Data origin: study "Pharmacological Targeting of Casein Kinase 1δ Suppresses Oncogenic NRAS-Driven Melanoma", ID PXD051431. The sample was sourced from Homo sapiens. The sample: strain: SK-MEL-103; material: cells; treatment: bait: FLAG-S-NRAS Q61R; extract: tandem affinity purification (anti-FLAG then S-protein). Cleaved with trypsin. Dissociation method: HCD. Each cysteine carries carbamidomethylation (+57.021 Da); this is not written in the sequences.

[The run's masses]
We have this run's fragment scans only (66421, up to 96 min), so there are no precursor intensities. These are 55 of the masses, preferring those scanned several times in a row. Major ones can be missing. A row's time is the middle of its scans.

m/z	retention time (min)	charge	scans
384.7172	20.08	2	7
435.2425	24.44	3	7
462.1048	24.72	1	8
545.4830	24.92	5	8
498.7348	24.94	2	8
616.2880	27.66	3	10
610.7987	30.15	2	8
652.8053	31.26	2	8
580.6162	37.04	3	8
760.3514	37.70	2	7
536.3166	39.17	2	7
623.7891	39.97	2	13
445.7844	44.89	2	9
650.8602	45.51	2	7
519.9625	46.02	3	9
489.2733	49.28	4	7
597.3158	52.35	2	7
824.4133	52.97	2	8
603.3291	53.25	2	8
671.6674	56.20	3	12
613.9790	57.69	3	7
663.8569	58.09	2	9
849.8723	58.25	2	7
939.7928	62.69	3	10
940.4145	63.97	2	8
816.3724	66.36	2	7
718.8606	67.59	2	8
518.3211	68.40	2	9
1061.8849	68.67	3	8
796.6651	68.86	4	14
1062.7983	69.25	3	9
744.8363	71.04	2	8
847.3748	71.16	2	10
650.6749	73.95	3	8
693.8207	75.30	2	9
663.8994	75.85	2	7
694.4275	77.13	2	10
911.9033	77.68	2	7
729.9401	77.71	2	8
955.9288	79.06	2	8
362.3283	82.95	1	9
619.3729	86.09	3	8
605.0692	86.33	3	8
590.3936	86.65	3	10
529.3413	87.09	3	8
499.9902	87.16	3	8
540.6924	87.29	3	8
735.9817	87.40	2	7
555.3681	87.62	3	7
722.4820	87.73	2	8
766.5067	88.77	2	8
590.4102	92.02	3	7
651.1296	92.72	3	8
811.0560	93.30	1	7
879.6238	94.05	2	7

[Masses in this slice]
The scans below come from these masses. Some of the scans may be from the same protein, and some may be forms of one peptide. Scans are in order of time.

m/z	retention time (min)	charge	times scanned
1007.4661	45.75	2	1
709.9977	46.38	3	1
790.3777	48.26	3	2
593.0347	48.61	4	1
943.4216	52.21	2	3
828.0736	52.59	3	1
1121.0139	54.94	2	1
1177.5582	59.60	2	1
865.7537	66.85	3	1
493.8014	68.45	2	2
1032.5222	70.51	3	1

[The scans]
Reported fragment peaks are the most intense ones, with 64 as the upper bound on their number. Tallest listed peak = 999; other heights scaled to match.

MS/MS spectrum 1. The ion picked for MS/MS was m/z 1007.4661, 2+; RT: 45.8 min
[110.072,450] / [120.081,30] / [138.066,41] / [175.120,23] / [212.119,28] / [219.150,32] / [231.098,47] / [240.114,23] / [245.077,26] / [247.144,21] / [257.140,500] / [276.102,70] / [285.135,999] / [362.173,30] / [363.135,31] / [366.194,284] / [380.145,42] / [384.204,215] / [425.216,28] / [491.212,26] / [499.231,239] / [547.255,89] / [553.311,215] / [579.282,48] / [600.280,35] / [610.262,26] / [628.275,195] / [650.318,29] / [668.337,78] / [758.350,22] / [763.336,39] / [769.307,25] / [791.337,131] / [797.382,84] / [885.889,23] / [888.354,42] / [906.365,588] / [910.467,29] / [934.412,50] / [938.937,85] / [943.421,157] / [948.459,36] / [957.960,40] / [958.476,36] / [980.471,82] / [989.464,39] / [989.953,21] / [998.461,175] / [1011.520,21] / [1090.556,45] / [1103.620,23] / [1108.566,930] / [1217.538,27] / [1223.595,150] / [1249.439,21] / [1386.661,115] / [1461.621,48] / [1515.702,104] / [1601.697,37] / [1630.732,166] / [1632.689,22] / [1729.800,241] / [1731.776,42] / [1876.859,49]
Interpreted peaks:
  110.072 H immonium
  120.081 F immonium
  219.150 int FV-28
  245.077 int DE
  247.144 int FV
  257.140 a2
  285.135 b2
  362.173 int FVD
  366.194 b3-18
  384.204 b3
  491.212 int FVDE
  499.231 b4
  553.311 y4
  600.280 a5
  610.262 b5-18
  628.275 b5
  668.337 y5
  758.350 y12^2
  791.337 b6
  797.382 y6
  888.354 b7-18
  906.365 b7
  910.467 y7
  934.412 b15^2
  938.937 y15^2
  998.461 precursor-18^2
  1011.520 y8
  1090.556 y9-18
  1108.566 y9
  1223.595 y10
  1386.661 y11
  1461.621 b12
  1515.702 y12
  1630.732 y13
  1729.800 y14
  1876.859 y15
First choice: HFVDEYDPTIEDSYRK (prob. 99%)

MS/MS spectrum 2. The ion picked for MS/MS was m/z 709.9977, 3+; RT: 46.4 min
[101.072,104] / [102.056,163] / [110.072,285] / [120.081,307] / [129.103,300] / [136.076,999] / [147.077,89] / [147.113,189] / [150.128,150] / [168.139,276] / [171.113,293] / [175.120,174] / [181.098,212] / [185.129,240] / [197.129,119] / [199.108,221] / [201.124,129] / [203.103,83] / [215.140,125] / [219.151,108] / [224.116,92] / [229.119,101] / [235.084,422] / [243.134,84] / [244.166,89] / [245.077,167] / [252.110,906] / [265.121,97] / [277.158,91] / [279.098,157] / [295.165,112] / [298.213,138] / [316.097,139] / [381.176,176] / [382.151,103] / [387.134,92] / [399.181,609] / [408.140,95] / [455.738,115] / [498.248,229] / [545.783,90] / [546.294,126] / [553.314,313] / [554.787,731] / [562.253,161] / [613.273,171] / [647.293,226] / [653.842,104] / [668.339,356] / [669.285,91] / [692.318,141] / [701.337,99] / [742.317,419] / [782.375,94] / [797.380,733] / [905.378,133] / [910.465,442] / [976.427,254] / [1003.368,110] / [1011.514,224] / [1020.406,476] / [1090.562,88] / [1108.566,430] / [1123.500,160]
Against scan 1, the neutral mass is about 114.05 Da heavier. Shared peaks include that scan's y4, y5, y6, y7, y8 and y9. Shifted by that mass: that scan's b2 to 399.181 (b3 here), b3 to 498.248 (b4 here), b4 to 613.273 (b5 here), b5 to 742.317 (b6 here), b6 to 905.378 (b7 here).
Interpreted peaks:
  102.056 E immonium
  110.072 H immonium
  120.081 F immonium
  129.103 y1-18
  136.076 Y immonium
  147.113 y1
  171.113 int PT-28
  181.098 int PT-18
  197.129 int TI-18
  199.108 int PT
  215.140 int TI
  224.116 a2
  235.084 b2-17
  243.134 int IE
  245.077 int DE
  252.110 b2
  277.158 y4^2
  279.098 int YD
  382.151 b3-17
  399.181 b3
  408.140 int DEY
  455.738 y7^2
  498.248 b4
  545.783 y9-18^2
  553.314 y4
  554.787 y9^2
  613.273 b5
  668.339 y5
  742.317 b6
  797.380 y6
  905.378 b7
  910.465 y7
  1011.514 y8
  1020.406 b8
  1090.562 y9-18
  1108.566 y9
First choice: NHFVDEYDPTIEDSYRK (prob. 99%)

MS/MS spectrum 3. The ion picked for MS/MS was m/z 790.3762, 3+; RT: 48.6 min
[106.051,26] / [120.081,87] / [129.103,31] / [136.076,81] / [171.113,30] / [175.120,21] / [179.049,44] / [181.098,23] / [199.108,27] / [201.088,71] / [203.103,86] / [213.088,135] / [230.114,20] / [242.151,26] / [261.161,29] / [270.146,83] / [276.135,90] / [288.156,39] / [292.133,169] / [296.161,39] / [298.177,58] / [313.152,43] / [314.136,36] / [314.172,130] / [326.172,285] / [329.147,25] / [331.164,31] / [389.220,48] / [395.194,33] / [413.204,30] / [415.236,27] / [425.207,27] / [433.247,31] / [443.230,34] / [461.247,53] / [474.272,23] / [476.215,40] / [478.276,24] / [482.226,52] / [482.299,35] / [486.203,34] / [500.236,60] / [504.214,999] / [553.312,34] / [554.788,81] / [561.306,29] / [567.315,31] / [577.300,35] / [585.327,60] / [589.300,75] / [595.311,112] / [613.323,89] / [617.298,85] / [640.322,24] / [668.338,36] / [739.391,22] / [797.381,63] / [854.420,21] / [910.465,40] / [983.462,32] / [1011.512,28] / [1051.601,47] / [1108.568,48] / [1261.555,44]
Compared with scan 2, the neutral mass is about 241.14 Da heavier. Recurring here: scan 2's y4, y5, y6, y7, y8, y9 and y9^2. Moved by the same mass: scan 2's b3 to 640.322 (b5 here), b4 to 739.391 (b6 here), b5 to 854.420 (b7 here), b6 to 983.462 (b8 here), b8 to 1261.555 (b10 here).
Interpreted peaks:
  120.081 F immonium
  129.103 y1-18
  136.076 Y immonium
  242.151 b2
  553.312 y4
  554.788 y9^2
  640.322 b5
  668.338 y5
  739.391 b6
  797.381 y6
  854.420 b7
  910.465 y7
  983.462 b8
  1011.512 y8
  1108.568 y9
  1261.555 b10
First choice: IQNHFVDEYDPTIEDSYRK (prob. 99%)

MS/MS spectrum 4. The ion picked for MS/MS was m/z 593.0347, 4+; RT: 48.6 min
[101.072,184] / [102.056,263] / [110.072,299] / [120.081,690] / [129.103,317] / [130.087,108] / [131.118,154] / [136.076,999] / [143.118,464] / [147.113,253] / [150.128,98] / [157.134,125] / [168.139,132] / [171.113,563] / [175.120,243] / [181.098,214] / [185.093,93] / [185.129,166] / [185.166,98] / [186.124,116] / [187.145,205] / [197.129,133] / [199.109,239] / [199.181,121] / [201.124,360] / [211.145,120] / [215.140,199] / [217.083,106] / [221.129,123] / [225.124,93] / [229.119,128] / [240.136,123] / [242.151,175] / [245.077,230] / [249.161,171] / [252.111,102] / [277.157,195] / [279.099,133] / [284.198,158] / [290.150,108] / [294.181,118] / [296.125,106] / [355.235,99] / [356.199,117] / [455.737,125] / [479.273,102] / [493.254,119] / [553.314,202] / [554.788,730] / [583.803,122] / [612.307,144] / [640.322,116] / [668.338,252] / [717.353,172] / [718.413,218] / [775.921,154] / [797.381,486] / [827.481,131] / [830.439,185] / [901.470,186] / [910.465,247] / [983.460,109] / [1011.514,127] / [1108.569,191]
The same neutral mass as scan 3, in a different charge state and at about the same time. The peaks in common include scan 3's b8, y4, y5, y6, y7, y8, y9 and y9^2.
Interpreted peaks:
  101.072 Q immonium
  102.056 E immonium
  110.072 H immonium
  120.081 F immonium
  129.103 y1-18
  130.087 y1-17
  136.076 Y immonium
  147.113 y1
  171.113 int PT-28
  181.098 int PT-18
  187.145 int TI-28
  197.129 int TI-18
  199.109 int PT
  215.140 int TI
  217.083 int DE-28
  225.124 b2-17
  242.151 b2
  245.077 int DE
  252.111 int NH
  277.157 y4^2
  279.099 int YD
  455.737 y7^2
  493.254 b4
  553.314 y4
  554.788 y9^2
  612.307 y10^2
  640.322 b5
  668.338 y5
  797.381 y6
  910.465 y7
  983.460 b8
  1011.514 y8
  1108.569 y9
First choice: IQNHFVDEYDPTIEDSYRK (prob. 99%)

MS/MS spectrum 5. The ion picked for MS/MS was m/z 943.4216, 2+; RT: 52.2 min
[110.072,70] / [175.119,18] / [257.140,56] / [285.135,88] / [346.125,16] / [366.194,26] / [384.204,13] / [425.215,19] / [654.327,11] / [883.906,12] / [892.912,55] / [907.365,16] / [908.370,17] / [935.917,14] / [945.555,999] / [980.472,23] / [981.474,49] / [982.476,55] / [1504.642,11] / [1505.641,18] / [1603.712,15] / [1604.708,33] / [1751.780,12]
Against scan 1, the neutral mass is about 128.09 Da lighter. Shared peaks include scan 1's b2 and b3. Shifted by that mass: that scan's y4 to 425.215 (y3 here), y9 to 980.472 (y8 here).
Interpreted peaks:
  110.072 H immonium
  175.119 y1
  257.140 a2
  285.135 b2
  366.194 b3-18
  384.204 b3
  425.215 y3
  980.472 y8
First choice: HFVDEYDPTIEDSYR (prob. 90%)

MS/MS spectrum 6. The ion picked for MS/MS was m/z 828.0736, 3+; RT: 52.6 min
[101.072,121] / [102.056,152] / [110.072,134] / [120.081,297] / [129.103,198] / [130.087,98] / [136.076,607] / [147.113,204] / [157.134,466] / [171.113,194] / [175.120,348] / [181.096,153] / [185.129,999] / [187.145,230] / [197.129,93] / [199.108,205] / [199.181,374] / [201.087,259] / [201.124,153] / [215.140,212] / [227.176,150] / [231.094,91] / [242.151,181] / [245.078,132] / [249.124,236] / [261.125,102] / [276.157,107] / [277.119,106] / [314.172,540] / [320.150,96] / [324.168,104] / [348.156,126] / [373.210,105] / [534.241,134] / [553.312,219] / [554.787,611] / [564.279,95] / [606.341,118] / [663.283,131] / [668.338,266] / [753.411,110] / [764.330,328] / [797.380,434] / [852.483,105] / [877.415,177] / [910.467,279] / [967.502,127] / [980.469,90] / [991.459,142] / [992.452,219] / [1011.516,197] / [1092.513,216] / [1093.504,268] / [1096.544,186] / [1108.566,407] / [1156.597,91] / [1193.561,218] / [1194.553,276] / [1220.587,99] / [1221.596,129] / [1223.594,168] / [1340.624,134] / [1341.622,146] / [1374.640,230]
Against scan 4, the neutral mass is about 113.09 Da heavier. The peaks in common include scan 4's y1, y4, y5, y6, y7, y8, y9 and y9^2. Shifted by that mass: that scan's b4 to 606.341 (b5 here), b5 to 753.411 (b6 here), b8 to 1096.544 (b9 here).
Interpreted peaks:
  101.072 Q immonium
  102.056 E immonium
  110.072 H immonium
  120.081 F immonium
  129.103 y1-18
  130.087 y1-17
  136.076 Y immonium
  147.113 y1
  199.181 a2
  227.176 b2
  553.312 y4
  554.787 y9^2
  606.341 b5
  668.338 y5
  753.411 b6
  797.380 y6
  852.483 b7
  910.467 y7
  967.502 b8
  1011.516 y8
  1096.544 b9
  1108.566 y9
  1223.594 y10
  1374.640 b11
First choice: LIQNHFVDEYDPTIEDSYRK (prob. 99%)

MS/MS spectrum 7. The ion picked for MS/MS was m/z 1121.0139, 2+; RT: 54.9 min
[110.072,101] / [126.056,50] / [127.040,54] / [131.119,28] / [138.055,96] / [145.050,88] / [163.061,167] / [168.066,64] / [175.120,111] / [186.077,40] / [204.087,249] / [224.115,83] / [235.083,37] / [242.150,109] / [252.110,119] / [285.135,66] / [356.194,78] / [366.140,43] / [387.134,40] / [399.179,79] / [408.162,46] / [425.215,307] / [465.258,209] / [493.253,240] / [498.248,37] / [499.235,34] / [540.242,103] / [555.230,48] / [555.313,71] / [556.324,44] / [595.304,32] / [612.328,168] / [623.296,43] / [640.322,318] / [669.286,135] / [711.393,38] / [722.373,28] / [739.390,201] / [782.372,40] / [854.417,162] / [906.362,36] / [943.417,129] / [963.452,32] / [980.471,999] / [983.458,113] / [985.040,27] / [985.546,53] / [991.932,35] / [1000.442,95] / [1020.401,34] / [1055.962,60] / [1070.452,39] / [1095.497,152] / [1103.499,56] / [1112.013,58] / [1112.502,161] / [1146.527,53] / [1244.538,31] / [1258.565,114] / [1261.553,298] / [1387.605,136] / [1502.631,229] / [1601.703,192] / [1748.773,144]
Compared with scan 3, this peptide measures about 128.09 Da lighter. The peaks in common include scan 3's b2, b5, b6, b7, b8 and b10. Shifted by that mass: scan 3's y4 to 425.215 (y3 here), y5 to 540.242 (y4 here), y6 to 669.286 (y5 here), y7 to 782.372 (y6 here), y9 to 980.471 (y8 here).
Interpreted peaks:
  110.072 H immonium
  175.120 y1
  224.115 int NH-28
  242.150 b2
  252.110 int NH
  285.135 int HF
  356.194 b3
  399.179 int NHF
  425.215 y3
  465.258 a4
  493.253 b4
  498.248 int NHFV
  499.235 int HFVD
  540.242 y4
  612.328 a5
  623.296 b5-17
  640.322 b5
  669.286 y5
  711.393 a6
  739.390 b6
  782.372 y6
  854.417 b7
  943.417 y15^2
  963.452 y8-17
  980.471 y8
  983.458 b8
  991.932 y16-17^2
  1000.442 y16^2
  1055.962 y17-17^2
  1095.497 y9
  1112.013 precursor-18^2
  1112.502 precursor-17^2
  1146.527 b9
  1258.565 y10
  1261.553 b10
  1387.605 y11
  1502.631 y12
  1601.703 y13
  1748.773 y14
First choice: IQNHFVDEYDPTIEDSYR (prob. 99%)

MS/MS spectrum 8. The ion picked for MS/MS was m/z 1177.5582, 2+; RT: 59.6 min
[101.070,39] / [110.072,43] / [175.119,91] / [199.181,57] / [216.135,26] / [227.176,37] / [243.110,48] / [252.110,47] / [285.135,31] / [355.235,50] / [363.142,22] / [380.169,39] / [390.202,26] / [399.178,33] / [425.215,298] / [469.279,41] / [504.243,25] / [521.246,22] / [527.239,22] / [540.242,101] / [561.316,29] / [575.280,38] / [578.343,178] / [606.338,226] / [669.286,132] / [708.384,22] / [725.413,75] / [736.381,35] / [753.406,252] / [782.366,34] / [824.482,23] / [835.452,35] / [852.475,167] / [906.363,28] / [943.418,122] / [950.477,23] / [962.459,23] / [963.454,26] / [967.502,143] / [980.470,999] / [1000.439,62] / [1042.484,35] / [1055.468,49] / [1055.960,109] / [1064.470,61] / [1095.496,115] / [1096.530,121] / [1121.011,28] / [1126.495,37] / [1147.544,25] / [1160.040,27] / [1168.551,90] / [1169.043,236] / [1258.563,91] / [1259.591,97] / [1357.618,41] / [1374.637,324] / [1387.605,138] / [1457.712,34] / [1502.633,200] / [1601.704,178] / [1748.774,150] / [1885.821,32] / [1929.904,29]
Compared with scan 7, the neutral mass is about 113.09 Da heavier. Recurring here: scan 7's y9, y10, y11, y12, y13, y14, y15^2 and y16^2. Shifted by that mass: scan 7's b2 to 355.235 (b3 here), b3 to 469.279 (b4 here), b4 to 606.338 (b5 here), b5 to 753.406 (b6 here), b6 to 852.475 (b7 here).
Interpreted peaks:
  101.070 Q immonium
  110.072 H immonium
  175.119 y1
  199.181 a2
  227.176 b2
  243.110 int QN
  252.110 int NH
  285.135 int HF
  355.235 b3
  380.169 int QNH
  399.178 int NHF
  425.215 y3
  469.279 b4
  527.239 int QNHF
  540.242 y4
  578.343 a5
  606.338 b5
  669.286 y5
  725.413 a6
  736.381 b6-17
  753.406 b6
  782.366 y6
  824.482 a7
  835.452 b7-17
  852.475 b7
  943.418 y15^2
  950.477 b8-17
  962.459 y8-18
  963.454 y8-18 M+1
  967.502 b8
  980.470 y8
  1000.439 y16^2
  1055.468 y17-18^2
  1055.960 y17-17^2
  1064.470 y17^2
  1095.496 y9
  1121.011 y18^2
  1168.551 precursor-18^2
  1169.043 precursor-17^2
  1258.563 y10
  1357.618 b11-17
  1374.637 b11
  1387.605 y11
  1502.633 y12
  1601.704 y13
  1748.774 y14
  1885.821 y15
  1929.904 b16
First choice: LIQNHFVDEYDPTIEDSYR (prob. 99%)

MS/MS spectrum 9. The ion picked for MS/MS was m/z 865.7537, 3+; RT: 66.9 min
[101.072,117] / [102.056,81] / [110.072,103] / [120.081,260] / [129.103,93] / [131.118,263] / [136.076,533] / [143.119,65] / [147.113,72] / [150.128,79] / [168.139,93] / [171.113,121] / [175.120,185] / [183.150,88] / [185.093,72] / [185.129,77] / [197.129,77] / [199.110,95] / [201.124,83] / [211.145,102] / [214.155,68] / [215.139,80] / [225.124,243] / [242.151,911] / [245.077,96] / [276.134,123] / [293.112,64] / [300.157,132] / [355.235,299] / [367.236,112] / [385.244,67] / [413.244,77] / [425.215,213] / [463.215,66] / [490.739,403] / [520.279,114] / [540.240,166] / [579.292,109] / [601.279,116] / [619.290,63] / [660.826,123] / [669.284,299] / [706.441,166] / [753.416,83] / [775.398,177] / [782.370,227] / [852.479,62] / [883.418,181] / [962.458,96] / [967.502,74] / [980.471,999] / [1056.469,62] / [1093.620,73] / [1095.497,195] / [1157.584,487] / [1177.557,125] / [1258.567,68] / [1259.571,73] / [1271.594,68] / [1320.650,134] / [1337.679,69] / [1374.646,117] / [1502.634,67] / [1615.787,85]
Relative to scan 8, this peptide measures about 241.14 Da heavier. The peaks in common include scan 8's y3, y4, y5, y6, y8, y9, y10 and y12. Moved by the same mass: that scan's b7 to 1093.620 (b9 here), b11 to 1615.787 (b13 here).
Interpreted peaks:
  101.072 Q immonium
  102.056 E immonium
  110.072 H immonium
  120.081 F immonium
  136.076 Y immonium
  171.113 int PT-28
  175.120 y1
  197.129 int TI-18
  199.110 int PT
  214.155 a2
  215.139 int TI
  225.124 b2-17
  242.151 b2
  245.077 int DE
  293.112 int EY
  355.235 b3
  425.215 y3
  490.739 y8^2
  540.240 y4
  669.284 y5
  782.370 y6
  883.418 y7
  962.458 y8-18
  980.471 y8
  1093.620 b9
  1095.497 y9
  1177.557 y19^2
  1258.567 y10
  1259.571 y10 M+1
  1320.650 b11-17
  1337.679 b11
  1502.634 y12
  1615.787 b13
First choice: IQLIQNHFVDEYDPTIEDSYR (prob. 99%)

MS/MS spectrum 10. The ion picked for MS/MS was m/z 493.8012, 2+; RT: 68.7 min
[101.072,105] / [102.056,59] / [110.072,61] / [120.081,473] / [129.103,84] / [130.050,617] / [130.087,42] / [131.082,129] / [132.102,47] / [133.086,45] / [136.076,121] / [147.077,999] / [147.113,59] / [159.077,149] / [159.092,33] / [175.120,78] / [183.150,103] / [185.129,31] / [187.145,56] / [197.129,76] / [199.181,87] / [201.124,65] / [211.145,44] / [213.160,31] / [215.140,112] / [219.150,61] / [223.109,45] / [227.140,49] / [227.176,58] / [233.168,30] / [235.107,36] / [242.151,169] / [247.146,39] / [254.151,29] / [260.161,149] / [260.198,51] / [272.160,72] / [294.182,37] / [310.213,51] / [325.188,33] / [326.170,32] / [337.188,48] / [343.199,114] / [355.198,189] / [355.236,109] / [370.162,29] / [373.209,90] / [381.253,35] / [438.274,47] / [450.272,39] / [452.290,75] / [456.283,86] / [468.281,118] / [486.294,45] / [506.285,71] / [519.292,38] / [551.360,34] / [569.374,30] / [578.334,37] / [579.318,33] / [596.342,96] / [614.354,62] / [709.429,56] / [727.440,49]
Interpreted peaks:
  101.072 Q immonium
  130.050 y1-17
  131.082 a2
  147.077 y1
  159.077 b2
  185.129 int AL
  187.145 int LT-28
  197.129 int LT-18
  199.181 int LI-28
  215.140 int LT
  227.176 int LI
  242.151 y2-18
  254.151 b3-18
  260.161 y2
  272.160 b3
  325.188 int TIQ-18
  343.199 int TIQ
  355.198 b4-18
  355.236 y3-18
  373.209 b4
  456.283 int LTIQ
  468.281 b5-18
  486.294 b5
  596.342 b6-18
  614.354 b6
  709.429 b7-18
  727.440 b7
First choice: SALTIQLIQ (prob. 99%)

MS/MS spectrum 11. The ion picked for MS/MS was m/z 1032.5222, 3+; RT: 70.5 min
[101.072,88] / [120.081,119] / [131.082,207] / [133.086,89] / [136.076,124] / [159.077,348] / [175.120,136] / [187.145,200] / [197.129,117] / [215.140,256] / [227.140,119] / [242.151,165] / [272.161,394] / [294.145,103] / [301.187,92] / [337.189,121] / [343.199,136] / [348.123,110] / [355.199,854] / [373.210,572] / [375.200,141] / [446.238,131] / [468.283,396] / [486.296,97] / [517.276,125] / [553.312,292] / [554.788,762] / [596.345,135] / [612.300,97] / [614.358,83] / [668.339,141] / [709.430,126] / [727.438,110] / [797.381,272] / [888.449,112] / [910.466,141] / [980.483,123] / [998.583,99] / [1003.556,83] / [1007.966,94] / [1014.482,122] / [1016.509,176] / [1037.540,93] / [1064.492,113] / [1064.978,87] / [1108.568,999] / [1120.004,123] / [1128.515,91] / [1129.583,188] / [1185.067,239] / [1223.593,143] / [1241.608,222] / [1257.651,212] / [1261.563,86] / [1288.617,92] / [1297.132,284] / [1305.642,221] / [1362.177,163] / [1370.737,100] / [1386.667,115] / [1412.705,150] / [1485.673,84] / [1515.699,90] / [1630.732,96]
Compared with scan 6, this peptide measures about 613.35 Da heavier. Shared peaks include that scan's y4, y5, y6, y7, y9, y9^2 and y10.
Interpreted peaks:
  101.072 Q immonium
  120.081 F immonium
  131.082 a2
  136.076 Y immonium
  159.077 b2
  187.145 int LT-28
  197.129 int LT-18
  215.140 int LT
  242.151 int IQ
  272.161 b3
  343.199 int TIQ
  355.199 b4-18
  373.210 b4
  468.283 b5-18
  486.296 b5
  553.312 y4
  554.788 y9^2
  596.345 b6-18
  612.300 y10^2
  614.358 b6
  668.339 y5
  709.430 b7-18
  727.438 b7
  797.381 y6
  910.466 y7
  1064.492 y17^2
  1108.568 y9
  1120.004 y18-17^2
  1128.515 y18^2
  1185.067 y19^2
  1223.593 y10
  1241.608 y20^2
  1297.132 y21-17^2
  1305.642 y21^2
  1362.177 y22^2
  1386.667 y11
  1412.705 y23^2
  1515.699 y12
  1630.732 y13
First choice: SALTIQLIQNHFVDEYDPTIEDSYRK (prob. 99%)

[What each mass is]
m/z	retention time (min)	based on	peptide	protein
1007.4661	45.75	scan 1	HFVDEYDPTIEDSYRK	NRAS (or a close relative)
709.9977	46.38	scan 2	NHFVDEYDPTIEDSYRK	NRAS (or a close relative)
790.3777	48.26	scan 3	IQNHFVDEYDPTIEDSYRK	NRAS (or a close relative)
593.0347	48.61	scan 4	IQNHFVDEYDPTIEDSYRK	NRAS (or a close relative)
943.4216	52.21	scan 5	HFVDEYDPTIEDSYR	NRAS (or a close relative)
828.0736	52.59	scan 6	LIQNHFVDEYDPTIEDSYRK	NRAS (or a close relative)
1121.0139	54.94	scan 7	IQNHFVDEYDPTIEDSYR	NRAS (or a close relative)
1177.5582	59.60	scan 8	LIQNHFVDEYDPTIEDSYR	NRAS (or a close relative)
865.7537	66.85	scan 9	IQLIQNHFVDEYDPTIEDSYR	NRAS (or a close relative)
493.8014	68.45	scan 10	SALTIQLIQ	NRAS (or a close relative)
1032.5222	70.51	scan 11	SALTIQLIQNHFVDEYDPTIEDSYRK	NRAS (or a close relative)

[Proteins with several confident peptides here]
- Scans 1, 2, 3, 4, 5, 6, 7, 8, 9, 10 and 11: 10 peptides of GTPase NRas (NRAS, P01111). These scans cover residues 17-42 of its 189 residues. Each could also come from a close relative.